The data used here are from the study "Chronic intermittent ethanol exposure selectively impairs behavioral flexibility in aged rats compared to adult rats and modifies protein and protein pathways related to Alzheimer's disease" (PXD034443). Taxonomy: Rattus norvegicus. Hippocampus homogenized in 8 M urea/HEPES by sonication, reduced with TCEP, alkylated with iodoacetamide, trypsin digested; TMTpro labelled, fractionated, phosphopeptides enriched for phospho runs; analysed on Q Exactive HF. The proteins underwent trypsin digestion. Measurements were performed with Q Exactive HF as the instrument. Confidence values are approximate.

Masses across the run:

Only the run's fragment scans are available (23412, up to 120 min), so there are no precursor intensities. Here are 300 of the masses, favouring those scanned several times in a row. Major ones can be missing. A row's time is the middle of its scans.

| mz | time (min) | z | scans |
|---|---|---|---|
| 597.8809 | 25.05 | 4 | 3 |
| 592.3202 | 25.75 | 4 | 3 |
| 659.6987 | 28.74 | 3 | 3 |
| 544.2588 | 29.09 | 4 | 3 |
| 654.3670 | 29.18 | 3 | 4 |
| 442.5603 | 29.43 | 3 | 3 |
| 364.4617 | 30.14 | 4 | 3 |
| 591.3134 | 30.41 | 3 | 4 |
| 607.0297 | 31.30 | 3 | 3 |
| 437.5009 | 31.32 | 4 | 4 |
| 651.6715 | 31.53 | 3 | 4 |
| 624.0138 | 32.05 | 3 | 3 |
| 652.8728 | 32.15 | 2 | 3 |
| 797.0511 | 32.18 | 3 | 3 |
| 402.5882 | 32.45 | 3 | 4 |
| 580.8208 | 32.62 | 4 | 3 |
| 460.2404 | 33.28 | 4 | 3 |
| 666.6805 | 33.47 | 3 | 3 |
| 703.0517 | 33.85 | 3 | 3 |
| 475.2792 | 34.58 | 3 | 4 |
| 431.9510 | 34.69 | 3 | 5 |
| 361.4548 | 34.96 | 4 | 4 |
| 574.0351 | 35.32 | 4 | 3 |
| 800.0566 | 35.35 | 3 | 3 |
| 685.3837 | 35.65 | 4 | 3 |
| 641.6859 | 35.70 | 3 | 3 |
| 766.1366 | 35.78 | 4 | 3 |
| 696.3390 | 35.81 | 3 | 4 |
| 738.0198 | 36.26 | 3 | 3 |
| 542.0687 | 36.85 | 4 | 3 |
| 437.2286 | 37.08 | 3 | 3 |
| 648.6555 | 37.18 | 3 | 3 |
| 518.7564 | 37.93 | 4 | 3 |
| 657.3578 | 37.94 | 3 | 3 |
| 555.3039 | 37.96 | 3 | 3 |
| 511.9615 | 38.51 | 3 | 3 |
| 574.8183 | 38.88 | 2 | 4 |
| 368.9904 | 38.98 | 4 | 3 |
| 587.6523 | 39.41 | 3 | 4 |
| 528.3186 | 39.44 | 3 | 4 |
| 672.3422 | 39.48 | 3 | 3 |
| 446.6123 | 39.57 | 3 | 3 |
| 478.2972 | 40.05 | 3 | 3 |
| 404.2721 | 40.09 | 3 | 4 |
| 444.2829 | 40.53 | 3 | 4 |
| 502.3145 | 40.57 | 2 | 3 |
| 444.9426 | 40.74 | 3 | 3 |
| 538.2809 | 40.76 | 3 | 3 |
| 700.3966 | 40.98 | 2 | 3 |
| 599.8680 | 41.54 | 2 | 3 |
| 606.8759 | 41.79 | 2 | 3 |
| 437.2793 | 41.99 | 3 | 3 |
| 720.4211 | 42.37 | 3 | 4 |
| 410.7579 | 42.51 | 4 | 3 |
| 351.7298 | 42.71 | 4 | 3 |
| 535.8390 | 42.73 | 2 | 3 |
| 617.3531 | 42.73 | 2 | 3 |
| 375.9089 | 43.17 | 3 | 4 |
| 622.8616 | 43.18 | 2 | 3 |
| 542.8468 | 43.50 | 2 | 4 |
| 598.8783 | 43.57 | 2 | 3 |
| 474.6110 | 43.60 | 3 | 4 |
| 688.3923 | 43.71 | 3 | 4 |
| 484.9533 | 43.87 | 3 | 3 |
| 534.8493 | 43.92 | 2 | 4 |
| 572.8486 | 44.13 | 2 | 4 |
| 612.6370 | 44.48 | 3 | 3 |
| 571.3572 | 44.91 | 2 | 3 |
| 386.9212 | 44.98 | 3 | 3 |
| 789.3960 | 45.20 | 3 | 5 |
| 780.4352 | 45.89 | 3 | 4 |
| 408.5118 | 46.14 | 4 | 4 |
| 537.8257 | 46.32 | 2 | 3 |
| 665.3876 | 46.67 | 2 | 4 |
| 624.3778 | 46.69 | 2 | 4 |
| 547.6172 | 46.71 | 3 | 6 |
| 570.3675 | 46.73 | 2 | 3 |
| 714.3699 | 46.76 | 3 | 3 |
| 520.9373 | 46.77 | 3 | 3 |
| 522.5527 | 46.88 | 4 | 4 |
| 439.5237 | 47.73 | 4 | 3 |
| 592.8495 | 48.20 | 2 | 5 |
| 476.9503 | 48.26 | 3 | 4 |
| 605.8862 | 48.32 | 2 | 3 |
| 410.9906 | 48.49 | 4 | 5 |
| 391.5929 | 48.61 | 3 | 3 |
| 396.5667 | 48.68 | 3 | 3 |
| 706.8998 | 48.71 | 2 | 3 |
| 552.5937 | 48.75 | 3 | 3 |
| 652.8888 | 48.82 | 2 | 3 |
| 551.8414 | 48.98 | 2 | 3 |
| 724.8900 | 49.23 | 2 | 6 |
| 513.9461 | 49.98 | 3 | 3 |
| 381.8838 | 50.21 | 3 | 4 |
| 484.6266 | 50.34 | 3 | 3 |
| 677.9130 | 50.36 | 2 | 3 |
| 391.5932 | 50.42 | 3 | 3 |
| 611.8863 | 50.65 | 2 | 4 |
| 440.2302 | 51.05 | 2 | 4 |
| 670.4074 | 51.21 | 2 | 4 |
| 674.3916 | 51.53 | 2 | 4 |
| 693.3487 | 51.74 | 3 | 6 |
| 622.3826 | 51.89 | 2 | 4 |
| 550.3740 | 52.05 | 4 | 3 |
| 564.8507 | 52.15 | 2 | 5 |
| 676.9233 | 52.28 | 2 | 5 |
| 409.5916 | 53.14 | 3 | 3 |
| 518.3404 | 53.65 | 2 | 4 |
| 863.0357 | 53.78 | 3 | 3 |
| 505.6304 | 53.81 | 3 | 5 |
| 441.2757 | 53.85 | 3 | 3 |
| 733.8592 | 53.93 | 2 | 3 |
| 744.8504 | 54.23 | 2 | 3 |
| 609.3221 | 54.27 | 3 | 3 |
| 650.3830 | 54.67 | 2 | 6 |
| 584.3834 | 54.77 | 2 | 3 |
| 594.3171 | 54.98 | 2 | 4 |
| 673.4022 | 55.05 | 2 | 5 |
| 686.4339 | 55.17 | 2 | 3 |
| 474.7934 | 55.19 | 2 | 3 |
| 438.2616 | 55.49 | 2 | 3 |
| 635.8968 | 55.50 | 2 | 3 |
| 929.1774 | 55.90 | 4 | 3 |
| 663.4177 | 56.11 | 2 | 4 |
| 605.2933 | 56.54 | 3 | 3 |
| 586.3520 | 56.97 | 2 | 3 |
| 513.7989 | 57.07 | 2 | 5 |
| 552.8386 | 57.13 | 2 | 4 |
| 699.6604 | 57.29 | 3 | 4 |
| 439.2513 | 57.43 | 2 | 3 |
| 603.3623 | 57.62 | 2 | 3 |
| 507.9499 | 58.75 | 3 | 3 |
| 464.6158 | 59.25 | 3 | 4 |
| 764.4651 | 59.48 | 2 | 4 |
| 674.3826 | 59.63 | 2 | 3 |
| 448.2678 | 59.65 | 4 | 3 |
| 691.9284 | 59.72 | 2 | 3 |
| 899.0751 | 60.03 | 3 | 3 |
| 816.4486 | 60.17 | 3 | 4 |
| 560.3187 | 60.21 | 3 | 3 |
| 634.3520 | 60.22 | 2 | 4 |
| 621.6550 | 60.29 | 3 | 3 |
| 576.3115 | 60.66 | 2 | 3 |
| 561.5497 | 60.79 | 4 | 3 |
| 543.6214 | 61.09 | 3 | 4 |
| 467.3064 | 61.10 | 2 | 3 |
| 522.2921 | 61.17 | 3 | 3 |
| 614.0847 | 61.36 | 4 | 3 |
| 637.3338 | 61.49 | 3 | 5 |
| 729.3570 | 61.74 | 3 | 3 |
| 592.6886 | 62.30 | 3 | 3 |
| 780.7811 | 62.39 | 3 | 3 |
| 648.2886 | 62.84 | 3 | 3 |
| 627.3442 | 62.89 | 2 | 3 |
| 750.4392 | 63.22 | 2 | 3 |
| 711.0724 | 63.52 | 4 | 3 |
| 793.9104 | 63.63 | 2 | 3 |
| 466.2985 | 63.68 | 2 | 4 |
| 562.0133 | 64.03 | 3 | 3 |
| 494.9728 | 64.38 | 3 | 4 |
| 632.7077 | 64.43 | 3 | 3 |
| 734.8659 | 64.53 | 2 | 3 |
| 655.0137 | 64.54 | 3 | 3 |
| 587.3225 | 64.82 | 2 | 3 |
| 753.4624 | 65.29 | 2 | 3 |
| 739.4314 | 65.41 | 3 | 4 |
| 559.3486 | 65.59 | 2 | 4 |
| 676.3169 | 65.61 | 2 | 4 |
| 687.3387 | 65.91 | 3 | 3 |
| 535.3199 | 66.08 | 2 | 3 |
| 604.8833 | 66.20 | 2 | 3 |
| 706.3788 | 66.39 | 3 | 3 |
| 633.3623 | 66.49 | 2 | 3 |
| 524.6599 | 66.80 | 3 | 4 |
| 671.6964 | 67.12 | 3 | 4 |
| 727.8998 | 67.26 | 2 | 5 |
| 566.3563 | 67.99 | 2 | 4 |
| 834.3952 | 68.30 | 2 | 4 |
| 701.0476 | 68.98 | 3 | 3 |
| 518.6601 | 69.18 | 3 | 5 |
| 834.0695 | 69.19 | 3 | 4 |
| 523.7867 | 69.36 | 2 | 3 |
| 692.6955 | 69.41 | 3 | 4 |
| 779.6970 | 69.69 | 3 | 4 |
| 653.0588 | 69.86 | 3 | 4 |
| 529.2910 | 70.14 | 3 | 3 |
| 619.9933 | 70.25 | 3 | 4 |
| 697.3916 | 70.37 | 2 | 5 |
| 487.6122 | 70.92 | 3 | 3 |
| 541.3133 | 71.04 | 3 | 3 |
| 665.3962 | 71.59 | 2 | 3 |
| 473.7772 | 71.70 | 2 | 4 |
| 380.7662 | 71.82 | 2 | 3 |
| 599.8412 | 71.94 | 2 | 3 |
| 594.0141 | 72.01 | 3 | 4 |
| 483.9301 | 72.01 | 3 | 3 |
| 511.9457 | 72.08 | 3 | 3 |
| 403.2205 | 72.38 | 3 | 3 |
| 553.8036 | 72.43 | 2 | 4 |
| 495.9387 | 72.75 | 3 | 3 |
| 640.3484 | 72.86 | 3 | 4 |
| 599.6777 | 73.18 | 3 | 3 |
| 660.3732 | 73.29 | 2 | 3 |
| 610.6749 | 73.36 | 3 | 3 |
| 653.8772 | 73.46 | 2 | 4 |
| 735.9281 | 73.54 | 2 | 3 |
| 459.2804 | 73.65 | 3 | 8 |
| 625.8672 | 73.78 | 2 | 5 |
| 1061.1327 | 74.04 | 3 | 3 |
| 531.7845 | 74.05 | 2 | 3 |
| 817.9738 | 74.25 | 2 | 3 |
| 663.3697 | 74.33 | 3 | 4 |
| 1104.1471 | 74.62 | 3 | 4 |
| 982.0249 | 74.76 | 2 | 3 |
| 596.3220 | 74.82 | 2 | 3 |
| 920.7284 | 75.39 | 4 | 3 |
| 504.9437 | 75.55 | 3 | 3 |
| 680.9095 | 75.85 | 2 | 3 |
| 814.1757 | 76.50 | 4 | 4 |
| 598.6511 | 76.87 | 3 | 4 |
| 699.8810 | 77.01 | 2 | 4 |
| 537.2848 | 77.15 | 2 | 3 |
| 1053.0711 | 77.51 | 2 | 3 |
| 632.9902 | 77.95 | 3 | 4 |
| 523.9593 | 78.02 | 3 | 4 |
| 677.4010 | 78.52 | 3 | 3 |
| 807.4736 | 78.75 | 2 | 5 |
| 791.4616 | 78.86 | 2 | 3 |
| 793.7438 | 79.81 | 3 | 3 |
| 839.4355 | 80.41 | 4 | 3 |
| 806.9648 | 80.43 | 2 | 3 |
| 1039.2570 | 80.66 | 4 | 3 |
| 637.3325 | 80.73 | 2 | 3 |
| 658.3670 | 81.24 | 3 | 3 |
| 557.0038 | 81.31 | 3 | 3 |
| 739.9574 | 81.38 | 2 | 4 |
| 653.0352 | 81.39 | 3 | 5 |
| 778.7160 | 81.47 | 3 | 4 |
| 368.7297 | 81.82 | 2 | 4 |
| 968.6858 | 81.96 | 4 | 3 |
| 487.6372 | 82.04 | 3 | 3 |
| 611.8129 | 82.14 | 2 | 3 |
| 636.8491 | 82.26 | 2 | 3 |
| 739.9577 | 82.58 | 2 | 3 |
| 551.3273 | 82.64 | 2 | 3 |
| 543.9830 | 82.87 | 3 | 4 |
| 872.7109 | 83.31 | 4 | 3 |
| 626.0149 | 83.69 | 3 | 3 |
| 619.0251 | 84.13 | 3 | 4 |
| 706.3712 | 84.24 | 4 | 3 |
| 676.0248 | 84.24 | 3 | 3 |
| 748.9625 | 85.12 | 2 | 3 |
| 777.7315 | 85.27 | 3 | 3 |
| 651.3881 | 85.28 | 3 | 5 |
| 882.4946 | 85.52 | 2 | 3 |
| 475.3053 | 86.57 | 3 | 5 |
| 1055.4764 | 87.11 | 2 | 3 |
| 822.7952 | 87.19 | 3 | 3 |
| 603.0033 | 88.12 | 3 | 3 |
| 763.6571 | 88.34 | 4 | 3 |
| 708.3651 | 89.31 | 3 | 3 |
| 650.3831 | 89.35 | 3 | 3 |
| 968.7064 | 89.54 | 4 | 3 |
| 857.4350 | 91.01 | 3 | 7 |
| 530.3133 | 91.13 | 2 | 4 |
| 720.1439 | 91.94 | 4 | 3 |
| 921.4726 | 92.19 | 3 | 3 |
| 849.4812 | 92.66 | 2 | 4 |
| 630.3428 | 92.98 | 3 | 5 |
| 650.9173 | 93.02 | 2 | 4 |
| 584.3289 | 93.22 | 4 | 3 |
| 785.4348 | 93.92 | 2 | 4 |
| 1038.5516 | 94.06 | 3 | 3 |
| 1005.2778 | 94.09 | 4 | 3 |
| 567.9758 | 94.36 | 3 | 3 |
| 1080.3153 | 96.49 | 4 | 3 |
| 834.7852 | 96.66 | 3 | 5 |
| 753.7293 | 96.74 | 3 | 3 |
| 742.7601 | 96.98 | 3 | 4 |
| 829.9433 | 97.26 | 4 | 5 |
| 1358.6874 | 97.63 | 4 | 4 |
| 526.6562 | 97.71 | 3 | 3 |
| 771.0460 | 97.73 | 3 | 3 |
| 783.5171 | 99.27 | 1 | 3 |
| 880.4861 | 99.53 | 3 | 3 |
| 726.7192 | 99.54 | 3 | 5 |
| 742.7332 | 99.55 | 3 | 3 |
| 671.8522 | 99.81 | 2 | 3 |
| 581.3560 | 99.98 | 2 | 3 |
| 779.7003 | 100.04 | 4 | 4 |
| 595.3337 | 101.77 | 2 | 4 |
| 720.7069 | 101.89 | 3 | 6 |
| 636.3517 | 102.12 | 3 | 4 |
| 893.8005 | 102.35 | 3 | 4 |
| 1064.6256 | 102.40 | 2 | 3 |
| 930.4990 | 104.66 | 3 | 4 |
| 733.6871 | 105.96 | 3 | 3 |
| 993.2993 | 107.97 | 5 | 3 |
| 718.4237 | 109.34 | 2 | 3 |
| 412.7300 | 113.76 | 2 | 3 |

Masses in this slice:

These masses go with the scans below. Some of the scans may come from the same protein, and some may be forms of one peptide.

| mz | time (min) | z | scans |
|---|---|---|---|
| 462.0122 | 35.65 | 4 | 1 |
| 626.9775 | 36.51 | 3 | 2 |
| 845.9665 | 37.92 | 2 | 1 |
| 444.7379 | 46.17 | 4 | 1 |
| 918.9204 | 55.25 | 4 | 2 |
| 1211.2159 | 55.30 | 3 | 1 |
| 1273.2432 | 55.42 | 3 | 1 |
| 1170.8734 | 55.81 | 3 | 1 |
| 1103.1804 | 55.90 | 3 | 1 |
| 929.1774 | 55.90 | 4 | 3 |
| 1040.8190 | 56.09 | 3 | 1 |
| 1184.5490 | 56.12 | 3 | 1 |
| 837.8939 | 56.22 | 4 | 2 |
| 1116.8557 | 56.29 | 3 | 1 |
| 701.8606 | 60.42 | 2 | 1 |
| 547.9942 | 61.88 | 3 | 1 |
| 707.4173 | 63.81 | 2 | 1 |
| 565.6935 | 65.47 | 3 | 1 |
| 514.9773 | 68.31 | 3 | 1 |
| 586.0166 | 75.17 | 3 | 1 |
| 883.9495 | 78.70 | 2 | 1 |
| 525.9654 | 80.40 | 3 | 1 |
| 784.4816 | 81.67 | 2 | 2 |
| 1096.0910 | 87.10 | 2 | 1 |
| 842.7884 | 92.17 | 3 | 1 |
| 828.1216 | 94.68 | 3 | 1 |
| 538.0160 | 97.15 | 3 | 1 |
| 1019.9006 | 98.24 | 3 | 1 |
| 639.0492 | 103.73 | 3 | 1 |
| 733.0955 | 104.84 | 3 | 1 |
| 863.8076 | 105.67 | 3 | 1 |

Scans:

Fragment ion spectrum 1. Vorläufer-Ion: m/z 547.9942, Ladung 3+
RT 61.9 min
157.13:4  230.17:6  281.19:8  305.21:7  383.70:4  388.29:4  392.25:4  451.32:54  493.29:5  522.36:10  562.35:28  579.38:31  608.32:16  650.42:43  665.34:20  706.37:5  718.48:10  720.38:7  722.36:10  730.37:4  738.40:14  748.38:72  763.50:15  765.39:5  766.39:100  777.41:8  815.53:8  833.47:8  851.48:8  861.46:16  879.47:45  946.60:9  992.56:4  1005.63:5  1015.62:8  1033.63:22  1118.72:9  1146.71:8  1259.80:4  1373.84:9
Peaks accounted for:
whole tag: 305.21
b1: 392.25
y1: 451.32
b2: 493.29
y2-NH3: 562.35
y2: 579.38
b3: 608.32
y3: 650.42
b4: 665.34
a5: 738.40
b5-H2O: 748.38
y4: 763.50
b5: 766.39
a6: 851.48
b6-H2O: 861.46
b6: 879.47
b7: 992.56
Hits:
#1 [TMTpro]-STDGTILAQK[TMTpro] | 99%
Source protein: Metabotropic glycine receptor (Gpr158, D4A6L0)

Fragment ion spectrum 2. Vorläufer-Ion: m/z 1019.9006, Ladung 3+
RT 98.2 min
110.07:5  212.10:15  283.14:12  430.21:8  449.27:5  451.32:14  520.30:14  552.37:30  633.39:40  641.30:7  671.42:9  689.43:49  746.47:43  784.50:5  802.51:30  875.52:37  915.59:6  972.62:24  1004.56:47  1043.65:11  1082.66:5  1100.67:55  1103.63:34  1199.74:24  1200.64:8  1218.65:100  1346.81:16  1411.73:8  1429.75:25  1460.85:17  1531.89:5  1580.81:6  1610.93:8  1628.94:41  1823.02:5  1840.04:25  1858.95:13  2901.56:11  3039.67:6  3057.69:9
Peaks accounted for:
H immonium: 110.07
internal PN: 212.10
internal NPA: 283.14
internal PANF: 430.21
b2: 449.27
y1: 451.32
b3: 520.30
y2: 552.37
b4: 633.39
internal PNPANF: 641.30
y3-H2O: 671.42
y3: 689.43
b5: 746.47
y4-H2O: 784.50
y4: 802.51
b6: 875.52
y5: 915.59
y6: 972.62
b7: 1004.56
y7: 1043.65
y8-H2O: 1082.66
y8: 1100.67
b8: 1103.63
y9: 1199.74
b9-H2O: 1200.64
b9: 1218.65
y10: 1346.81
b11-H2O: 1411.73
b11: 1429.75
y11: 1460.85
y12: 1531.89
b13-NH3: 1580.81
y13-H2O: 1610.93
y13: 1628.94
y15-NH3: 1823.02
y15: 1840.04
b15: 1858.95
prec: 3057.69
Hits:
#1 [TMTpro]-GSALLEEVDPNPANFVGAGIIHTK[TMTpro] | 99%
Source protein: AP-2 complex subunit alpha-2 (Ap2a2, P18484)

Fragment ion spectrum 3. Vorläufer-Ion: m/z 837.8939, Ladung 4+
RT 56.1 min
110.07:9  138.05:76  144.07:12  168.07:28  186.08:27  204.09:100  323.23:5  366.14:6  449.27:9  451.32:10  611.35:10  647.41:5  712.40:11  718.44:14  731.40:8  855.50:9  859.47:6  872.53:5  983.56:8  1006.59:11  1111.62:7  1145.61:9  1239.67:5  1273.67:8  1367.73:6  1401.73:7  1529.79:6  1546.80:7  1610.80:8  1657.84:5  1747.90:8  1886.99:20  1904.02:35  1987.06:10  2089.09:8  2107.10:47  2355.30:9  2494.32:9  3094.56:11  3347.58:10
Peaks accounted for:
HexNAc fragment oxonium: 138.05
HexNAc fragment oxonium: 144.07
HexNAc-2H2O oxonium: 168.07
HexNAc-H2O oxonium: 186.08
HexNAc oxonium: 204.09
HexHexNAc oxonium: 366.14
b2: 449.27
y1: 451.32
y2: 611.35
y3: 712.40
b5: 731.40
y4: 859.47
Y0: 1904.02
Y1: 2107.10
Hits:
#1 [TMTpro]-GSPGQTVNFTC[Carbamidomethyl]K[TMTpro] carrying about 1445 Da of N-glycan of unsettled composition | 90%
Source protein: Tyrosine-protein phosphatase non-receptor type substrate 1 (Sirpa, P97710)

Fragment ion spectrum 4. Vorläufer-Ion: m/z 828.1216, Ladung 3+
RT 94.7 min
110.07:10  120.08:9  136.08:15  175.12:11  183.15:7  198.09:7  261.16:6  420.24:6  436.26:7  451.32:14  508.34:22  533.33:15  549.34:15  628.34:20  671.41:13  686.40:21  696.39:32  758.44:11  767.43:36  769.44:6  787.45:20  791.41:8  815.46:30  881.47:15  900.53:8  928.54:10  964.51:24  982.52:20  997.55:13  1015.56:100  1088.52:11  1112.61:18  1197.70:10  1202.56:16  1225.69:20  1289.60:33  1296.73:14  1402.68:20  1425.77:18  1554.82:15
Peaks accounted for:
H immonium: 110.07
Y immonium: 136.08
b1: 436.26
y1: 451.32
y2: 508.34
b2: 549.34
y3: 671.41
b3: 686.40
y4: 758.44
b4-H2O: 769.44
b4: 787.45
y5: 815.46
b5: 900.53
y6: 928.54
b6-H2O: 997.55
b6: 1015.56
b7: 1112.61
a8: 1197.70
b8: 1225.69
b9: 1296.73
b10: 1425.77
b11: 1554.82
Hits:
#1 [TMTpro]-MIHTLDPLAEELGSYGK[TMTpro] | 99%
Source protein: Sodium/potassium/calcium exchanger 2 (Slc24a2, O54701)

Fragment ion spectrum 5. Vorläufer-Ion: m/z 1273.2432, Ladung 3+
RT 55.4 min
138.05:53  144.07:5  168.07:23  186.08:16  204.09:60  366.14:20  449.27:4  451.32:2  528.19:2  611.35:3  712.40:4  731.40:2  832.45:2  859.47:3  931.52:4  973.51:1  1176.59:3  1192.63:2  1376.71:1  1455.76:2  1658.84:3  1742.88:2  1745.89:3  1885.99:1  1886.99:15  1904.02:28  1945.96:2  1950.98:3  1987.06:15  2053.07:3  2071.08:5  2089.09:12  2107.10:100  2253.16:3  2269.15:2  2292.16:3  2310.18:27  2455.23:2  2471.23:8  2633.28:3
Peaks accounted for:
HexNAc fragment oxonium: 138.05
HexNAc fragment oxonium: 144.07
HexNAc-2H2O oxonium: 168.07
HexNAc-H2O oxonium: 186.08
HexNAc oxonium: 204.09
HexHexNAc oxonium: 366.14
b2: 449.27
y1: 451.32
Hex2HexNAc oxonium: 528.19
y2: 611.35
y3: 712.40
b5: 731.40
b6: 832.45
y4: 859.47
b7: 931.52
y5: 973.51
b9: 1192.63
y10: 1455.76
Y0: 1904.02
Y1: 2107.10
Y2: 2310.18
Hits:
#1 [TMTpro]-GSPGQTVNFTC[Carbamidomethyl]K[TMTpro] plus an N-glycan near 1914 Da; its composition is open | 90%
Source protein: Tyrosine-protein phosphatase non-receptor type substrate 1 (Sirpa, P97710)

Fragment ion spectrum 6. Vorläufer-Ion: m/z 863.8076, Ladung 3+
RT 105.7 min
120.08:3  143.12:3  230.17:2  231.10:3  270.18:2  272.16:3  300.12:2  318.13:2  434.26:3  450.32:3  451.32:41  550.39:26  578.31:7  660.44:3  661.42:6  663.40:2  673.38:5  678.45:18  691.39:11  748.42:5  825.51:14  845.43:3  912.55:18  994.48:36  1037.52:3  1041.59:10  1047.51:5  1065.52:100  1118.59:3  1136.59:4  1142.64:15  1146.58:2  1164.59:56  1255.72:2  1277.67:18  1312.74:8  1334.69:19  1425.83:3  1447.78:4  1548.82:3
Peaks accounted for:
F immonium: 120.08
internal TE: 231.10
internal VLG: 270.18
internal GIT: 272.16
internal TES-H2O: 300.12
internal TES: 318.13
b1: 434.26
y1: 451.32
y2: 550.39
b3: 578.31
y3-H2O: 660.44
y3-NH3: 661.42
a4: 663.40
b4-H2O: 673.38
y3: 678.45
b4: 691.39
b5: 748.42
y4: 825.51
b6-H2O: 845.43
y5: 912.55
b7: 994.48
a8: 1037.52
y6: 1041.59
b8-H2O: 1047.51
b8: 1065.52
a9: 1136.59
y7: 1142.64
b9-H2O: 1146.58
b9: 1164.59
y8: 1255.72
b10: 1277.67
y9: 1312.74
b11: 1334.69
y10: 1425.83
b12: 1447.78
b13: 1548.82
Hits:
#1 [TMTpro]-EGSIGDMAVLGITESFQVK[TMTpro] | 99%
Source protein: T-complex protein 1 subunit beta (Cct2, Q5XIM9)

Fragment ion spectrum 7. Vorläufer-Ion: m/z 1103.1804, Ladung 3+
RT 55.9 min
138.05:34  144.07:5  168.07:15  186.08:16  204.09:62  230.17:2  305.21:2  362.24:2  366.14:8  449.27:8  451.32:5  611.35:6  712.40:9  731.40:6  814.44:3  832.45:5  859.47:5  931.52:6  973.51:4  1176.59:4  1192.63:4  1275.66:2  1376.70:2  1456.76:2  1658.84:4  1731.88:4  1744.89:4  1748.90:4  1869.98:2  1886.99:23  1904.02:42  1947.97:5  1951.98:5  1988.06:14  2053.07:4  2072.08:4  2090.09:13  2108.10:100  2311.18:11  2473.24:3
Peaks accounted for: none made
Hits: no peptide assigned

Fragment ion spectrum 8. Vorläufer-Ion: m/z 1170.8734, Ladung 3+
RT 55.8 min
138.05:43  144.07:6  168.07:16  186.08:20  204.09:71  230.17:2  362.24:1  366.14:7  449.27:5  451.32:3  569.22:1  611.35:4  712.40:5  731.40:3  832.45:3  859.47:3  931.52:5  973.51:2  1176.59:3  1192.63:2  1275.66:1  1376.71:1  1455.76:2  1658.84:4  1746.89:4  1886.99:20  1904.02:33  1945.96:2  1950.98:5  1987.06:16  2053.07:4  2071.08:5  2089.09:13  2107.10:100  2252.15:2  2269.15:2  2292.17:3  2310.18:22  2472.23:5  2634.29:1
Peaks accounted for:
HexNAc fragment oxonium: 138.05
HexNAc fragment oxonium: 144.07
HexNAc-2H2O oxonium: 168.07
HexNAc-H2O oxonium: 186.08
HexNAc oxonium: 204.09
b1: 362.24
HexHexNAc oxonium: 366.14
b2: 449.27
y1: 451.32
y2: 611.35
y3: 712.40
b5: 731.40
b6: 832.45
y4: 859.47
b7: 931.52
y5: 973.51
b9: 1192.63
b10-H2O: 1275.66
y10: 1455.76
Y0: 1904.02
Y1: 2107.10
Y2: 2310.18
Y3: 2472.23
Y4: 2634.29
Hits:
#1 [TMTpro]-GSPGQTVNFTC[Carbamidomethyl]K[TMTpro] with an N-glycan of about 1607 Da, composition not settled | 90%
Source protein: Tyrosine-protein phosphatase non-receptor type substrate 1 (Sirpa, P97710)

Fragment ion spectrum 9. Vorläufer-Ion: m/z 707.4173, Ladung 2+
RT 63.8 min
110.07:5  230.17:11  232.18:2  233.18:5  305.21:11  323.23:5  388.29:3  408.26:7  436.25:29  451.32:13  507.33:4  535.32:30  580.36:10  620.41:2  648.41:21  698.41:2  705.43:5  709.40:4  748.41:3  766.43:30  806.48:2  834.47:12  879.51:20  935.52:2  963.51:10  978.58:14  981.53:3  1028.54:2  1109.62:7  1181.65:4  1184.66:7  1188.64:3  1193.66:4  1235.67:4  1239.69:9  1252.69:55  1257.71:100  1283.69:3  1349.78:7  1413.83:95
Peaks accounted for:
whole tag: 305.21
a1: 408.26
b1: 436.25
y1: 451.32
a2: 507.33
b2: 535.32
y2: 580.36
a3: 620.41
b3: 648.41
prec-H2O^2: 698.41
b4: 705.43
y3: 709.40
y4-H2O: 748.41
y4: 766.43
a5: 806.48
b5: 834.47
y5: 879.51
a6: 935.52
b6: 963.51
y6: 978.58
prec: 1413.83
Hits:
#1 [TMTpro]-MVIGEEK[TMTpro] | 99%
Source protein: Phosphatidate cytidylyltransferase, mitochondrial (Tamm41, D3ZKT0)

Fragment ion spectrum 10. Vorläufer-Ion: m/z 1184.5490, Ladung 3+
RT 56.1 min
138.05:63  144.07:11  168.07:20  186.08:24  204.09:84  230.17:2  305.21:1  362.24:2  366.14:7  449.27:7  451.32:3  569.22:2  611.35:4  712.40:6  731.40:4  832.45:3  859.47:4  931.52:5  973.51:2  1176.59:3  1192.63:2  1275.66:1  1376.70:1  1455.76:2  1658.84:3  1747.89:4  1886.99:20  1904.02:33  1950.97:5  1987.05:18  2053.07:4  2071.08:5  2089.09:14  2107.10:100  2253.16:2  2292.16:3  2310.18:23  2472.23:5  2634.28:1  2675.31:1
Peaks accounted for:
HexNAc fragment oxonium: 138.05
HexNAc fragment oxonium: 144.07
HexNAc-2H2O oxonium: 168.07
HexNAc-H2O oxonium: 186.08
HexNAc oxonium: 204.09
whole tag: 305.21
b1: 362.24
HexHexNAc oxonium: 366.14
b2: 449.27
y1: 451.32
y2: 611.35
y3: 712.40
b5: 731.40
b6: 832.45
y4: 859.47
b7: 931.52
y5: 973.51
b9: 1192.63
b10-H2O: 1275.66
y10: 1455.76
Y0: 1904.02
Y1: 2107.10
Y1+Fuc: 2253.16
Y2: 2310.18
Y3: 2472.23
Y4: 2634.28
Hits:
#1 [TMTpro]-GSPGQTVN[Glycan:HexNAc5Hex3Fuc1]FTC[Carbamidomethyl]K[TMTpro] | 90%
Source protein: Tyrosine-protein phosphatase non-receptor type substrate 1 (Sirpa, P97710)

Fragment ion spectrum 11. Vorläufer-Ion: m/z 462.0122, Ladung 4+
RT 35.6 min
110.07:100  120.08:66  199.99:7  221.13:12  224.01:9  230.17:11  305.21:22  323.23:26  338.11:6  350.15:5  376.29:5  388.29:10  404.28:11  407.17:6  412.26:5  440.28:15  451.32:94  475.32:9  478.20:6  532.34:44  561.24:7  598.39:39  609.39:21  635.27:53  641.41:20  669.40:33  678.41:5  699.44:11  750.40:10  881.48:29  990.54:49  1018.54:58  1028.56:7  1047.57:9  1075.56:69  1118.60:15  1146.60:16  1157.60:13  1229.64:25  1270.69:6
Peaks accounted for:
H immonium: 110.07
F immonium: 120.08
whole tag: 305.21
internal HPN[Deamidated]: 350.15
a1: 376.29
b1: 404.28
internal GHPN[Deamidated]: 407.17
y1: 451.32
b2: 475.32
internal PN[Deamidated]HGA: 478.20
b3: 532.34
y2: 598.39
a4: 641.41
b4: 669.40
y3: 699.44
b6: 881.48
a7: 990.54
b7: 1018.54
a8: 1047.57
b8: 1075.56
a9: 1118.60
b9: 1146.60
b10-H2O: 1229.64
Hits:
#1 [TMTpro]-VAGHPN[Deamidated]HGATFK[TMTpro] | 98%
Source protein: FERM and PDZ domain-containing protein 4 (Frmpd4, A0A8I6ALA6)

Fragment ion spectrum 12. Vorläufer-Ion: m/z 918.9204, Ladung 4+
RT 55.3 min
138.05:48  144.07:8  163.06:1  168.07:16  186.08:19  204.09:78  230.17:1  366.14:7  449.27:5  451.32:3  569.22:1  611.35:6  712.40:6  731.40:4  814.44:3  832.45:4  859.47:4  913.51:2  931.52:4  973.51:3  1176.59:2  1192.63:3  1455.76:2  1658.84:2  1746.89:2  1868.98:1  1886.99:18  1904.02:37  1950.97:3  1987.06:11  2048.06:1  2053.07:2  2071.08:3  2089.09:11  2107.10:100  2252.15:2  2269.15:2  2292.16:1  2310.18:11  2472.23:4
Peaks accounted for:
HexNAc fragment oxonium: 138.05
HexNAc fragment oxonium: 144.07
HexNAc-2H2O oxonium: 168.07
HexNAc-H2O oxonium: 186.08
HexNAc oxonium: 204.09
HexHexNAc oxonium: 366.14
b2: 449.27
y1: 451.32
y2: 611.35
y3: 712.40
b5: 731.40
b6-H2O: 814.44
b6: 832.45
y4: 859.47
b7-H2O: 913.51
b7: 931.52
y5: 973.51
b9: 1192.63
y10: 1455.76
Y0: 1904.02
Y1: 2107.10
Y2: 2310.18
Y3: 2472.23
Hits:
#1 [TMTpro]-GSPGQTVNFTC[Carbamidomethyl]K[TMTpro] carrying about 1769 Da of N-glycan of unsettled composition | 90%
Source protein: Tyrosine-protein phosphatase non-receptor type substrate 1 (Sirpa, P97710)

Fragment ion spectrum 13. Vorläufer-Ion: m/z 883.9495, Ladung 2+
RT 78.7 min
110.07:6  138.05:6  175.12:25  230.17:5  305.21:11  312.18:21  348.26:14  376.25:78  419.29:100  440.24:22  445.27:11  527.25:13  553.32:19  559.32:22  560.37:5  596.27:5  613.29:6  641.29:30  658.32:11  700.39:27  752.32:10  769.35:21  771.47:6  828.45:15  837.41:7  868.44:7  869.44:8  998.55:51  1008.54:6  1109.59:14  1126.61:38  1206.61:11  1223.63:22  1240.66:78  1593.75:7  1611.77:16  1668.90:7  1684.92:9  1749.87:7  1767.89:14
Peaks accounted for:
H immonium: 110.07
y1: 175.12
whole tag: 305.21
y2: 312.18
a1: 348.26
b1: 376.25
y3: 440.24
b2: 527.25
y4: 553.32
a3: 613.29
b3: 641.29
y5: 700.39
b4-NH3: 752.32
b4: 769.35
y6: 828.45
y7-NH3: 868.44
y8: 998.55
y9-NH3: 1109.59
y9: 1126.61
y10-NH3: 1223.63
y10: 1240.66
Hits:
#1 [TMTpro]-AC[Trioxidation]NQLGQFLQHR | 90%
Source protein: AP-2 complex subunit alpha-2 (Ap2a2, P18484)

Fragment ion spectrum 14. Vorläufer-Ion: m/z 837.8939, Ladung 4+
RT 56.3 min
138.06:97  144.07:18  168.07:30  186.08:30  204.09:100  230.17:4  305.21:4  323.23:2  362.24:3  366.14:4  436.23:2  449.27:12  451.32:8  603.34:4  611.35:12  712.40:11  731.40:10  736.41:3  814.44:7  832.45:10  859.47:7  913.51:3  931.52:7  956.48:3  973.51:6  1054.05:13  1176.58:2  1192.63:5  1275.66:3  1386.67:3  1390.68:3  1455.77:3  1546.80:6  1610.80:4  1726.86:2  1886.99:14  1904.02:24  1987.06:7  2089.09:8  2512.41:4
Peaks accounted for:
HexNAc fragment oxonium: 138.06
HexNAc fragment oxonium: 144.07
HexNAc-2H2O oxonium: 168.07
HexNAc-H2O oxonium: 186.08
HexNAc oxonium: 204.09
whole tag: 305.21
b1: 362.24
HexHexNAc oxonium: 366.14
b2: 449.27
y1: 451.32
b4: 603.34
y2: 611.35
y3: 712.40
b5: 731.40
b6-H2O: 814.44
b6: 832.45
y4: 859.47
b7-H2O: 913.51
b7: 931.52
y5-NH3: 956.48
y5: 973.51
Y1^2: 1054.05
b9: 1192.63
b10-H2O: 1275.66
Y0: 1904.02
Hits:
#1 [TMTpro]-GSPGQTVNFTC[Carbamidomethyl]K[TMTpro], glycosylated (about 1445 Da of glycan, composition uncertain) | 90%
Source protein: Tyrosine-protein phosphatase non-receptor type substrate 1 (Sirpa, P97710)

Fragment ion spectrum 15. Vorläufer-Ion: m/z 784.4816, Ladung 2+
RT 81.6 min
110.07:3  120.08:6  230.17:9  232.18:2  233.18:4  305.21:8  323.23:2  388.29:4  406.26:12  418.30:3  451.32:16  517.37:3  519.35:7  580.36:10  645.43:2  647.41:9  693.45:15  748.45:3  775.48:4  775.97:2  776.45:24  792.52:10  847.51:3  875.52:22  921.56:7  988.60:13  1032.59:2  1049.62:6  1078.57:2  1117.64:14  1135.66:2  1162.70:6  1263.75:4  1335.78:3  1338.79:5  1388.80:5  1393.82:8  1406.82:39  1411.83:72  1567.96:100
Peaks accounted for:
whole tag: 305.21
b1: 406.26
y1: 451.32
b2: 519.35
y2: 580.36
b3: 647.41
y3: 693.45
a4: 748.45
prec-H2O^2: 775.48
prec-NH3^2: 775.97
b4: 776.45
y4: 792.52
b5: 875.52
y5: 921.56
b6: 988.60
y6-NH3: 1032.59
y6: 1049.62
b7: 1117.64
y7: 1162.70
prec: 1567.96
Hits:
#1 [TMTpro]-TLQEVLEK[TMTpro] | 99%
Source protein: Maturin (Mturn, Q5XI20)

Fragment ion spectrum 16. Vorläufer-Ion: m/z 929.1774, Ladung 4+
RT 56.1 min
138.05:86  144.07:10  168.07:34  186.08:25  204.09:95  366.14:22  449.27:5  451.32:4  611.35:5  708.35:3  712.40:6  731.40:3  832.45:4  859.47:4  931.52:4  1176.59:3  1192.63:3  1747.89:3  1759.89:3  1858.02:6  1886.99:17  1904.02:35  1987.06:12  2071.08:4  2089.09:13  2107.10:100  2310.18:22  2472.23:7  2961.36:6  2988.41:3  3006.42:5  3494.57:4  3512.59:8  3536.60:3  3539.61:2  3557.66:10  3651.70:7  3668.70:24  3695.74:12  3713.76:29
Peaks accounted for:
HexNAc fragment oxonium: 138.05
HexNAc fragment oxonium: 144.07
HexNAc-2H2O oxonium: 168.07
HexNAc-H2O oxonium: 186.08
HexNAc oxonium: 204.09
HexHexNAc oxonium: 366.14
b2: 449.27
y1: 451.32
y2: 611.35
y3: 712.40
b5: 731.40
b6: 832.45
y4: 859.47
b7: 931.52
b9: 1192.63
Y0: 1904.02
Y1: 2107.10
Y2: 2310.18
Y3: 2472.23
Hits:
#1 [TMTpro]-GSPGQTVNFTC[Carbamidomethyl]K[TMTpro] with an N-glycan of about 1810 Da, composition not settled | 90%
Source protein: Tyrosine-protein phosphatase non-receptor type substrate 1 (Sirpa, P97710)

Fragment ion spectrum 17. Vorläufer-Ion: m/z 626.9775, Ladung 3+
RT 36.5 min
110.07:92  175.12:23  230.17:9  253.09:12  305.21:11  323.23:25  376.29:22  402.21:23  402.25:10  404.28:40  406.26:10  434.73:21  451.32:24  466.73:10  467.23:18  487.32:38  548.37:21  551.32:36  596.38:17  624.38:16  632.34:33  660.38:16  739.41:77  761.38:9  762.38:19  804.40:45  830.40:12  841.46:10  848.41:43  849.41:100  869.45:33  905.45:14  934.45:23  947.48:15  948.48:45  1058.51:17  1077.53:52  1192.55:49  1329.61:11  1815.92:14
Peaks accounted for:
H immonium: 110.07
y1: 175.12
whole tag: 305.21
a1: 376.29
b4^2: 402.21
y3: 402.25
b1: 404.28
b5^2: 466.73
b2-CH4SO: 487.32
b2: 551.32
b3-CH4SO: 624.38
y5: 632.34
a3: 660.38
b4-CH4SO: 739.41
y6: 761.38
y7-H2O: 830.40
y7: 848.41
y8: 947.48
y9-H2O: 1058.51
Hits:
#1 [TMTpro]-VM[Oxidation]HDEVSETENIR | 99%
Source protein: Ras-specific guanine nucleotide-releasing factor 1 (Rasgrf1, P28818)

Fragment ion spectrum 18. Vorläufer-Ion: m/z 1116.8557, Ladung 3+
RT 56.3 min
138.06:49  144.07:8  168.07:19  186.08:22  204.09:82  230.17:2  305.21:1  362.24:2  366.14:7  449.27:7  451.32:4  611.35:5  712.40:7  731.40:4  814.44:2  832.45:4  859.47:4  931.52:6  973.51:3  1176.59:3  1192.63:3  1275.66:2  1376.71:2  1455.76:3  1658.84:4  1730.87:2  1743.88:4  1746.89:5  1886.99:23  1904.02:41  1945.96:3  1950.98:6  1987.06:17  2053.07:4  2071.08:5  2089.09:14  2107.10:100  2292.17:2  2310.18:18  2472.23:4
Peaks accounted for:
HexNAc fragment oxonium: 138.06
HexNAc fragment oxonium: 144.07
HexNAc-2H2O oxonium: 168.07
HexNAc-H2O oxonium: 186.08
HexNAc oxonium: 204.09
whole tag: 305.21
b1: 362.24
HexHexNAc oxonium: 366.14
b2: 449.27
y1: 451.32
y2: 611.35
y3: 712.40
b5: 731.40
b6-H2O: 814.44
b6: 832.45
y4: 859.47
b7: 931.52
y5: 973.51
b9: 1192.63
b10-H2O: 1275.66
y10: 1455.76
Y0: 1904.02
Y1: 2107.10
Y2: 2310.18
Y3: 2472.23
Hits:
#1 [TMTpro]-GSPGQTVN[Glycan:HexNAc4Hex3Fuc1]FTC[Carbamidomethyl]K[TMTpro] | 90%
Source protein: Tyrosine-protein phosphatase non-receptor type substrate 1 (Sirpa, P97710)

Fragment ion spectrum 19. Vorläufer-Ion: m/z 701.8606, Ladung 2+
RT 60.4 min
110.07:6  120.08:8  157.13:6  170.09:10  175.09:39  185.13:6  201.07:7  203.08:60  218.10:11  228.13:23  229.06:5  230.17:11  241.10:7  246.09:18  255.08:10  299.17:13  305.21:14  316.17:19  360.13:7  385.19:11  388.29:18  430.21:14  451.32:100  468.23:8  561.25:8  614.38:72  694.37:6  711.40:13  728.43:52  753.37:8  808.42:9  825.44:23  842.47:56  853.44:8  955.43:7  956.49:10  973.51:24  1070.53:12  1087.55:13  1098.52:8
Peaks accounted for:
internal AL-CO: 157.13
a2: 175.09
internal AL: 185.13
b2: 203.08
internal NM-CO: 218.10
internal LN: 228.13
internal NM: 246.09
internal ALN: 299.17
whole tag: 305.21
b3: 316.17
internal NMN: 360.13
b4: 430.21
y1: 451.32
b5: 561.25
y2: 614.38
y3-NH3: 711.40
y3: 728.43
y4-NH3: 825.44
y4: 842.47
y5-NH3: 956.49
y5: 973.51
y6-NH3: 1070.53
y6: 1087.55
Hits:
#1 MALNMNNYK[TMTpro] | 99%
Source protein: Lasp-2 (Nebl, A6JM82)

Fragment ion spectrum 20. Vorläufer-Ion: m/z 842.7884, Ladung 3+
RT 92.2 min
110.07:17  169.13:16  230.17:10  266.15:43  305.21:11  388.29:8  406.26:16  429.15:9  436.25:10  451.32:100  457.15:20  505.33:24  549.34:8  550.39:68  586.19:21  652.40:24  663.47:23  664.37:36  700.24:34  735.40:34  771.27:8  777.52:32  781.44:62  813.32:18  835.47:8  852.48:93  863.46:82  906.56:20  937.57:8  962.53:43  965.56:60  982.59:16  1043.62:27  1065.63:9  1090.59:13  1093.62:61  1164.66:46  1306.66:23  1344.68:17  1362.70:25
Peaks accounted for:
H immonium: 110.07
whole tag: 305.21
b1: 406.26
y1: 451.32
internal PAC[Trioxidation]H: 457.15
b2: 505.33
y2: 550.39
internal PAC[Trioxidation]HE: 586.19
b3: 652.40
y3: 663.47
internal PAC[Trioxidation]HEN: 700.24
y4: 777.52
b4: 781.44
b5: 852.48
y5: 906.56
a6: 937.57
b6: 965.56
y6: 1043.62
a7: 1065.63
b7: 1093.62
b8: 1164.66
y9-H2O: 1344.68
y9: 1362.70
Hits:
#1 [TMTpro]-TVFEALQAPAC[Trioxidation]HENLVK[TMTpro] | 85%
#2 none of these | 15%
Source protein: AP-2 complex subunit alpha-2 (Ap2a2, P18484)

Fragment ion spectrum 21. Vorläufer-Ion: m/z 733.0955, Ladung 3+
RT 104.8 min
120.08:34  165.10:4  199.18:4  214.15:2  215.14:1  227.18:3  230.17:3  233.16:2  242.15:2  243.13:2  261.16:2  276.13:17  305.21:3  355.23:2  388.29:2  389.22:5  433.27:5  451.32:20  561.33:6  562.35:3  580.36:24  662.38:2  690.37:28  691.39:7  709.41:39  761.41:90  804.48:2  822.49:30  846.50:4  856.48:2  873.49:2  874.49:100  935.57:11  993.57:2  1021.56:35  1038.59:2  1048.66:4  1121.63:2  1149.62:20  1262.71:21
Peaks accounted for:
F immonium: 120.08
internal LL-CO: 199.18
internal QL-CO: 214.15
internal IE-CO: 215.14
internal LL: 227.18
internal LF-CO: 233.16
internal QL: 242.15
internal IE: 243.13
internal LF: 261.16
internal FQ: 276.13
whole tag: 305.21
internal QLL: 355.23
internal LFQ: 389.22
b1: 433.27
y1: 451.32
b2: 561.33
y2-H2O: 562.35
y2: 580.36
a3: 662.38
b3: 690.37
y3-H2O: 691.39
y3: 709.41
b4: 761.41
y4-H2O: 804.48
y4: 822.49
a5: 846.50
b5-H2O: 856.48
b5: 874.49
y5: 935.57
a6: 993.57
b6: 1021.56
y6: 1048.66
a7: 1121.63
b7: 1149.62
b8: 1262.71
Hits:
#1 [TMTpro]-QQEALFQLLIEEK[TMTpro] | 99%
Source protein: inositol-1,4-bisphosphate 1-phosphatase (Inpp1, A0ABK0LV86)

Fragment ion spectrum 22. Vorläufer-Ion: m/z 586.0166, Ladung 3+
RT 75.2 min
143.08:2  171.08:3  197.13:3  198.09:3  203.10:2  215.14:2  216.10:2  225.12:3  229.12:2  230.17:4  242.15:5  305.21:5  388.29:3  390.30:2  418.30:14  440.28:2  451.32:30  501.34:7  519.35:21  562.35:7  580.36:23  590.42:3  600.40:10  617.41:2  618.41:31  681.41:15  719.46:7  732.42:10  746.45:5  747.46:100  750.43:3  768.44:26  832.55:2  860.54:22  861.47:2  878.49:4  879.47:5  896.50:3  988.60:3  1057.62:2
Peaks accounted for:
internal QS-H2O: 198.09
internal QS: 216.10
internal VE: 229.12
internal LQ: 242.15
whole tag: 305.21
a1: 390.30
b1: 418.30
y1: 451.32
b2-H2O: 501.34
b2: 519.35
y2-H2O: 562.35
y2: 580.36
a3: 590.42
b3-H2O: 600.40
b3: 618.41
y3: 681.41
a4: 719.46
b4: 747.46
y4-H2O: 750.43
y4: 768.44
a5: 832.55
b5: 860.54
y5-H2O: 878.49
y5-NH3: 879.47
y5: 896.50
b6: 988.60
b7-H2O: 1057.62
Hits:
#1 [TMTpro]-ITVELQSTEK[TMTpro] | 99%
Source protein: inositol-1,4-bisphosphate 1-phosphatase (Inpp1, A0ABK0LV86)

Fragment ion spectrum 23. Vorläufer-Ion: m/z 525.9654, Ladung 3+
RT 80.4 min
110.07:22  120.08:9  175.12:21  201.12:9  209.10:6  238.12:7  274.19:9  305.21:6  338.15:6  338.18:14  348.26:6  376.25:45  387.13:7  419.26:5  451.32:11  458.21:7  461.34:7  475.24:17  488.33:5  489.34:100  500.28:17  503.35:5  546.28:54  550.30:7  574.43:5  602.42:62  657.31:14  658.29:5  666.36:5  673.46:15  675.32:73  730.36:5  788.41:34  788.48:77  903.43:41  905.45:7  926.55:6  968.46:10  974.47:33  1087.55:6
Peaks accounted for:
H immonium: 110.07
y1: 175.12
internal AH: 209.10
y3^2: 238.12
whole tag: 305.21
internal EAH: 338.15
y2: 338.18
a1: 348.26
b1: 376.25
y3-NH3: 458.21
a2: 461.34
y3: 475.24
b2: 489.34
y4: 546.28
a3: 574.43
b3: 602.42
y5-H2O: 657.31
y5-NH3: 658.29
b4: 673.46
y5: 675.32
y6: 788.41
b5: 788.48
y7: 903.43
y8: 974.47
y9: 1087.55
Hits:
#1 [TMTpro]-ALLADIEAHYR | 99%
Source protein: WASH complex subunit 5 (Washc5, A0A8I6AFP0)

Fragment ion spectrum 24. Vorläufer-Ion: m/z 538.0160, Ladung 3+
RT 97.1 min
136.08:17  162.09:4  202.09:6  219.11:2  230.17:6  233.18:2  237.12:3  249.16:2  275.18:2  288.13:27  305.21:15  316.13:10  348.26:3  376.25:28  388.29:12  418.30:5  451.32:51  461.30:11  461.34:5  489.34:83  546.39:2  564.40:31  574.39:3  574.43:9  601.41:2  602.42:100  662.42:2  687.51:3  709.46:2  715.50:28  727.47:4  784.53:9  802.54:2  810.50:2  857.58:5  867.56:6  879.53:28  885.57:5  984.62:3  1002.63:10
Peaks accounted for:
Y immonium: 136.08
whole tag: 305.21
a1: 348.26
b1: 376.25
y1: 451.32
a2: 461.34
b2: 489.34
y2-H2O: 546.39
y2: 564.40
a3: 574.43
b3: 602.42
a4: 687.51
y3-H2O: 709.46
b4: 715.50
y3: 727.47
b5-H2O: 784.53
b5: 802.54
y4: 810.50
a6: 857.58
b6-H2O: 867.56
y5-H2O: 879.53
b6: 885.57
Hits:
#1 [TMTpro]-ALLLST[Dehydrated]YIK[TMTpro] | 90%
Source protein: AP-2 complex subunit alpha-2 (Ap2a2, P18484)

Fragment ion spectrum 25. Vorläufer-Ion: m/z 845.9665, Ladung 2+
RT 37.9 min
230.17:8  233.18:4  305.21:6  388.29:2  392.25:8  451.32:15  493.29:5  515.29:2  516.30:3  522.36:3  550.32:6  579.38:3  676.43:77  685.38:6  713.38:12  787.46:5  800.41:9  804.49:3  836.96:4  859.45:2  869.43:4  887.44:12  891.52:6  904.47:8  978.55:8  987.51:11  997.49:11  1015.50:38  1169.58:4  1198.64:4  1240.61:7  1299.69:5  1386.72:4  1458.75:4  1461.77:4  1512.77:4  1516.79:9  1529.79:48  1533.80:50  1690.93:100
Peaks accounted for:
whole tag: 305.21
b1: 392.25
y1: 451.32
b2: 493.29
y2: 522.36
b3: 550.32
y3: 579.38
y4: 676.43
a4: 685.38
b4: 713.38
y5-NH3: 787.46
b5: 800.41
y5: 804.49
prec-H2O^2: 836.96
a6: 859.45
b6-H2O: 869.43
b6: 887.44
y6: 891.52
y7: 978.55
a7: 987.51
b7-H2O: 997.49
b7: 1015.50
b9: 1169.58
y9: 1198.64
b10: 1240.61
y10: 1299.69
prec: 1690.93
Hits:
#1 [TMTpro]-STGYSSQPGAK[TMTpro] | 99%
Source protein: WASH complex subunit 5 (Washc5, A0A8I6AFP0)

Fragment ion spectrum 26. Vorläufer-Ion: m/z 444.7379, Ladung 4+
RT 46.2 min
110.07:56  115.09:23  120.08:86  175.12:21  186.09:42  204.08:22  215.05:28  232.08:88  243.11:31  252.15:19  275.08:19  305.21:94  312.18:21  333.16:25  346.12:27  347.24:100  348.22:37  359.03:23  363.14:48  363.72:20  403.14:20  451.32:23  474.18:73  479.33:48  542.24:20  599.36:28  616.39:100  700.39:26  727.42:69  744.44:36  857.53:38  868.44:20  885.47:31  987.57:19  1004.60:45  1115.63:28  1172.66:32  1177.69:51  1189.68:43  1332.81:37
Compared with scan 13, the neutral mass is about 9.04 Da heavier. Shared peaks include scan 13's y1, y2 and y5.
Peaks accounted for:
H immonium: 110.07
F immonium: 120.08
y1: 175.12
whole tag: 305.21
y2: 312.18
y5: 700.39
y7-NH3: 868.44
y7: 885.47
Hits:
#1 [TMTpro]-AC[Carbamidomethyl]NQLGQFLQHR | 90%
Source protein: AP-2 complex subunit alpha-2 (Ap2a2, P18484)

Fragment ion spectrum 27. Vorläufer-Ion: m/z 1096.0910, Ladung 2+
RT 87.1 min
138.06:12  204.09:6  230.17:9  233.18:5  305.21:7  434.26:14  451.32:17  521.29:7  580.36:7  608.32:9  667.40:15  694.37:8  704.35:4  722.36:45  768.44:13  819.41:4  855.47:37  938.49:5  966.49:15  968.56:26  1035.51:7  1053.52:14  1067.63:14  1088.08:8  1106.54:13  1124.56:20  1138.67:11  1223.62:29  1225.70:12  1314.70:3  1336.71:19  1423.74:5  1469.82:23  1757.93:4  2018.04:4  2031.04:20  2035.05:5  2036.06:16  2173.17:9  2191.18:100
Peaks accounted for:
whole tag: 305.21
b1: 434.26
y1: 451.32
b2: 521.29
y2: 580.36
b3: 608.32
y3: 667.40
a4: 694.37
b4-H2O: 704.35
b4: 722.36
y4: 768.44
b5: 819.41
y5: 855.47
a6: 938.49
b6: 966.49
y6: 968.56
b7-H2O: 1035.51
b7: 1053.52
y7: 1067.63
b8-H2O: 1106.54
b8: 1124.56
y8: 1138.67
b9: 1223.62
y9: 1225.70
b10: 1336.71
b11: 1423.74
y11: 1469.82
y14: 1757.93
prec: 2191.18
Hits:
#1 [TMTpro]-ESSNPFSAVISTSEK[TMTpro] | 99%
Source protein: inositol-1,4-bisphosphate 1-phosphatase (Inpp1, A0ABK0LV86)

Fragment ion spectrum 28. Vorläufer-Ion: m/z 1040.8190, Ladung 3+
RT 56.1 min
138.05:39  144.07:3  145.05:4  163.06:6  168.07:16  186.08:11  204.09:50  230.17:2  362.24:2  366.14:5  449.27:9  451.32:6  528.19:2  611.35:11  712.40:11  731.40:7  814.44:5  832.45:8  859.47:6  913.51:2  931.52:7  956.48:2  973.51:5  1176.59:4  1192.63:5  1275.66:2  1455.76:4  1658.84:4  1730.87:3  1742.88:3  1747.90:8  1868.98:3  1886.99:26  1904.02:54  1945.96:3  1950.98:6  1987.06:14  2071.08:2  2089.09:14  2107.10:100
Peaks accounted for:
HexNAc fragment oxonium: 138.05
HexNAc fragment oxonium: 144.07
HexNAc-2H2O oxonium: 168.07
HexNAc-H2O oxonium: 186.08
HexNAc oxonium: 204.09
b1: 362.24
HexHexNAc oxonium: 366.14
b2: 449.27
y1: 451.32
Hex2HexNAc oxonium: 528.19
y2: 611.35
y3: 712.40
b5: 731.40
b6-H2O: 814.44
b6: 832.45
y4: 859.47
b7-H2O: 913.51
b7: 931.52
y5-NH3: 956.48
y5: 973.51
b9: 1192.63
b10-H2O: 1275.66
y10: 1455.76
Y0: 1904.02
Y1: 2107.10
Hits:
#1 [TMTpro]-GSPGQTVN[Glycan:HexNAc2Hex5]FTC[Carbamidomethyl]K[TMTpro] | 90%
Source protein: Tyrosine-protein phosphatase non-receptor type substrate 1 (Sirpa, P97710)

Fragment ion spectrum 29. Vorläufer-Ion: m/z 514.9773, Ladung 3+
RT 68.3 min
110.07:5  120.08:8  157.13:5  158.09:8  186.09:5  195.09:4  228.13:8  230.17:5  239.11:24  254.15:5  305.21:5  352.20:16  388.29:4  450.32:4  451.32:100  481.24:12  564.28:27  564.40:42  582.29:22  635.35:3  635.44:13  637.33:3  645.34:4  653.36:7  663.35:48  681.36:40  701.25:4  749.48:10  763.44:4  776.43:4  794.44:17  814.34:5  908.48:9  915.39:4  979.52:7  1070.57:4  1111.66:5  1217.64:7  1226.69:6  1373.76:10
Peaks accounted for:
H immonium: 110.07
internal NA-CO: 158.09
internal NA: 186.09
internal IN: 228.13
b2: 239.11
whole tag: 305.21
b3: 352.20
y1: 451.32
b4: 481.24
b5-H2O: 564.28
y2: 564.40
b5: 582.29
y3: 635.44
a6: 653.36
b6-H2O: 663.35
b6: 681.36
y4: 749.48
b7-H2O: 776.43
b7: 794.44
b8: 908.48
b9: 979.52
Hits:
#1 THIETVINALK[TMTpro] | 99%
Source protein: AP-2 complex subunit alpha-2 (Ap2a2, P18484)

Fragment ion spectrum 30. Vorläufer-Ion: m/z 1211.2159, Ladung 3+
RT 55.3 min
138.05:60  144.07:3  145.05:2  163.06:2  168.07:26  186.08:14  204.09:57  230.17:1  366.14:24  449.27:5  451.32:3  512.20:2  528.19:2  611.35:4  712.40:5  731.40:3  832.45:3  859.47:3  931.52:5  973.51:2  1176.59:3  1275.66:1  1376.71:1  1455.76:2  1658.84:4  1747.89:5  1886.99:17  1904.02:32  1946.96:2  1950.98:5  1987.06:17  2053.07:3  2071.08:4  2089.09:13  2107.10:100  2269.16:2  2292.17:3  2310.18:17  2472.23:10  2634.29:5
Peaks accounted for:
HexNAc fragment oxonium: 138.05
HexNAc fragment oxonium: 144.07
HexNAc-2H2O oxonium: 168.07
HexNAc-H2O oxonium: 186.08
HexNAc oxonium: 204.09
HexHexNAc oxonium: 366.14
b2: 449.27
y1: 451.32
HexHexNAcFuc oxonium: 512.20
Hex2HexNAc oxonium: 528.19
y2: 611.35
y3: 712.40
b5: 731.40
b6: 832.45
y4: 859.47
b7: 931.52
y5: 973.51
b10-H2O: 1275.66
y10: 1455.76
Y0: 1904.02
Y1: 2107.10
Y2: 2310.18
Y3: 2472.23
Y4: 2634.29
Hits:
#1 [TMTpro]-GSPGQTVN[Glycan:HexNAc3Hex6Fuc1]FTC[Carbamidomethyl]K[TMTpro] | 90%
Source protein: Tyrosine-protein phosphatase non-receptor type substrate 1 (Sirpa, P97710)

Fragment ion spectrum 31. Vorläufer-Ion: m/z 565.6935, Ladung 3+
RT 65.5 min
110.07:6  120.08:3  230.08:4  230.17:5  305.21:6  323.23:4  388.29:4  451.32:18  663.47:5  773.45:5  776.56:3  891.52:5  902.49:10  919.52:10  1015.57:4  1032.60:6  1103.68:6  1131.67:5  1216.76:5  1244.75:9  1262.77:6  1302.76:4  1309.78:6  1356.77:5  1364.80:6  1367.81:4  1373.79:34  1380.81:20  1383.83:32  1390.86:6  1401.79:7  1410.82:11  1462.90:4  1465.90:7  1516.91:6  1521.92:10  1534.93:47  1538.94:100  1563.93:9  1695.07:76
Peaks accounted for:
whole tag: 305.21
y1: 451.32
y3: 663.47
b4-NH3: 773.45
y4: 776.56
a5: 891.52
b5-NH3: 902.49
b5: 919.52
b6-NH3: 1015.57
b6: 1032.60
a7: 1103.68
b7: 1131.67
a8: 1216.76
b8: 1244.75
prec: 1695.07
Hits:
#1 [TMTpro]-SIREEIVLK[TMTpro] | 80%
#2 none of these | 20%
Source protein: AP-2 complex subunit alpha-2 (Ap2a2, P18484), if the peptide is right

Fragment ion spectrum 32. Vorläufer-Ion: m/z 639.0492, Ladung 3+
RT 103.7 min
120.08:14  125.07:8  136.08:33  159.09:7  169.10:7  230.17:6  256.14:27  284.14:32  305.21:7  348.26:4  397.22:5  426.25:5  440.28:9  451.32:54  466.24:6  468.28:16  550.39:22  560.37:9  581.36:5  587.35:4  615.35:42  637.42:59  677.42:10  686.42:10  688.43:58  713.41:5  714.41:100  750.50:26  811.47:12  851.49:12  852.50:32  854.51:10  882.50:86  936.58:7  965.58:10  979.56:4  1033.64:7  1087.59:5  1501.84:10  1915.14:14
Peaks accounted for:
F immonium: 120.08
Y immonium: 136.08
W immonium: 159.09
internal PA: 169.10
internal PW-CO: 256.14
internal PW: 284.14
whole tag: 305.21
internal PWL: 397.22
a1: 440.28
y1: 451.32
b1: 468.28
y2: 550.39
a2: 587.35
b2: 615.35
y3: 637.42
a3: 686.42
b3: 714.41
y4: 750.50
b4: 811.47
a5: 854.51
b5: 882.50
y5: 936.58
b6: 979.56
y6: 1033.64
prec: 1915.14
Hits:
#1 [TMTpro]-YFVPAPWLSVK[TMTpro] | 99%
Source protein: AP-2 complex subunit alpha-2 (Ap2a2, P18484)

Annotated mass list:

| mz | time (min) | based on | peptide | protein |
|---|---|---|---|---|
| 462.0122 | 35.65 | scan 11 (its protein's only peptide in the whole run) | [TMTpro]-VAGHPN[Deamidated]HGATFK[TMTpro] | Frmpd4 (rests on one peptide) |
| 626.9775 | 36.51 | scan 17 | [TMTpro]-VM[Oxidation]HDEVSETENIR | Rasgrf1 |
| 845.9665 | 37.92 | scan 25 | [TMTpro]-STGYSSQPGAK[TMTpro] | Washc5 |
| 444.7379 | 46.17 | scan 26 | [TMTpro]-AC[Carbamidomethyl]NQLGQFLQHR | Ap2a2 |
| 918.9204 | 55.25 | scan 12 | [TMTpro]-GSPGQTVNFTC[Carbamidomethyl]K[TMTpro] plus an N-glycan near 1769 Da; its composition is open | Sirpa |
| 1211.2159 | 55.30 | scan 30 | [TMTpro]-GSPGQTVN[Glycan:HexNAc3Hex6Fuc1]FTC[Carbamidomethyl]K[TMTpro] | Sirpa |
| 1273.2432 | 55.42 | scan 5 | [TMTpro]-GSPGQTVNFTC[Carbamidomethyl]K[TMTpro] with an N-glycan of about 1914 Da, composition not settled | Sirpa |
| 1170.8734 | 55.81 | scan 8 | [TMTpro]-GSPGQTVNFTC[Carbamidomethyl]K[TMTpro], glycosylated (about 1607 Da of glycan, composition uncertain) | Sirpa |
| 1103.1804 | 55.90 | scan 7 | unknown | - |
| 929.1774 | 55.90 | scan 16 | [TMTpro]-GSPGQTVNFTC[Carbamidomethyl]K[TMTpro], glycosylated (about 1810 Da of glycan, composition uncertain) | Sirpa |
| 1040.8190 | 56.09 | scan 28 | [TMTpro]-GSPGQTVN[Glycan:HexNAc2Hex5]FTC[Carbamidomethyl]K[TMTpro] | Sirpa |
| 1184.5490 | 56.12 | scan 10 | [TMTpro]-GSPGQTVN[Glycan:HexNAc5Hex3Fuc1]FTC[Carbamidomethyl]K[TMTpro] | Sirpa |
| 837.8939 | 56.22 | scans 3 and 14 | [TMTpro]-GSPGQTVNFTC[Carbamidomethyl]K[TMTpro] plus an N-glycan near 1445 Da; its composition is open | Sirpa |
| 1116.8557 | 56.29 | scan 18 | [TMTpro]-GSPGQTVN[Glycan:HexNAc4Hex3Fuc1]FTC[Carbamidomethyl]K[TMTpro] | Sirpa |
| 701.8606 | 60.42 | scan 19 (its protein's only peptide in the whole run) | MALNMNNYK[TMTpro] | Nebl (rests on one peptide) |
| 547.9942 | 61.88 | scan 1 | [TMTpro]-STDGTILAQK[TMTpro] | Gpr158 |
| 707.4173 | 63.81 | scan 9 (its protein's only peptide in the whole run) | [TMTpro]-MVIGEEK[TMTpro] | Tamm41 (rests on one peptide) |
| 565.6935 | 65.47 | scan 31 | [TMTpro]-SIREEIVLK[TMTpro] (uncertain) | Ap2a2, if the peptide is right |
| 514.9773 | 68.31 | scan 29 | THIETVINALK[TMTpro] | Ap2a2 |
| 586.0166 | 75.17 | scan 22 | [TMTpro]-ITVELQSTEK[TMTpro] | Inpp1 |
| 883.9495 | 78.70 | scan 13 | [TMTpro]-AC[Trioxidation]NQLGQFLQHR | Ap2a2 |
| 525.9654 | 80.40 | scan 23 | [TMTpro]-ALLADIEAHYR | Washc5 |
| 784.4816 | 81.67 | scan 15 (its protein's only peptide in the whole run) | [TMTpro]-TLQEVLEK[TMTpro] | Mturn (rests on one peptide) |
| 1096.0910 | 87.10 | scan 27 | [TMTpro]-ESSNPFSAVISTSEK[TMTpro] | Inpp1 |
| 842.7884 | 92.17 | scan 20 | [TMTpro]-TVFEALQAPAC[Trioxidation]HENLVK[TMTpro] | Ap2a2 |
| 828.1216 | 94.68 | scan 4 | [TMTpro]-MIHTLDPLAEELGSYGK[TMTpro] | Slc24a2 |
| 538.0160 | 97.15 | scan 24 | [TMTpro]-ALLLST[Dehydrated]YIK[TMTpro] | Ap2a2 |
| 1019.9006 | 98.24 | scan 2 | [TMTpro]-GSALLEEVDPNPANFVGAGIIHTK[TMTpro] | Ap2a2 |
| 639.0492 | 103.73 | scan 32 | [TMTpro]-YFVPAPWLSVK[TMTpro] | Ap2a2 |
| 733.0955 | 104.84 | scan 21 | [TMTpro]-QQEALFQLLIEEK[TMTpro] | Inpp1 |
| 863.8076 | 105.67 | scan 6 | [TMTpro]-EGSIGDMAVLGITESFQVK[TMTpro] | Cct2 |

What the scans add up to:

- Scans 2, 13, 20, 24, 26, 29 and 32: 6 peptides of AP-2 complex subunit alpha-2 (Ap2a2, P18484). These scans cover residues 250-260, 329-340, 367-377, 481-497, 538-546 and 873-896 of its 938 residues. Scan 31 may belong here too.
- Scans 21, 22 and 27: 3 peptides of inositol-1,4-bisphosphate 1-phosphatase (Inpp1, A0ABK0LV86). These scans cover residues 71-83, 139-148 and 299-313 of its 443 residues.
- Scans 23 and 25: 2 peptides of WASH complex subunit 5 (Washc5, A0A8I6AFP0). These scans cover residues 192-202 and 986-996 of its 1161 residues.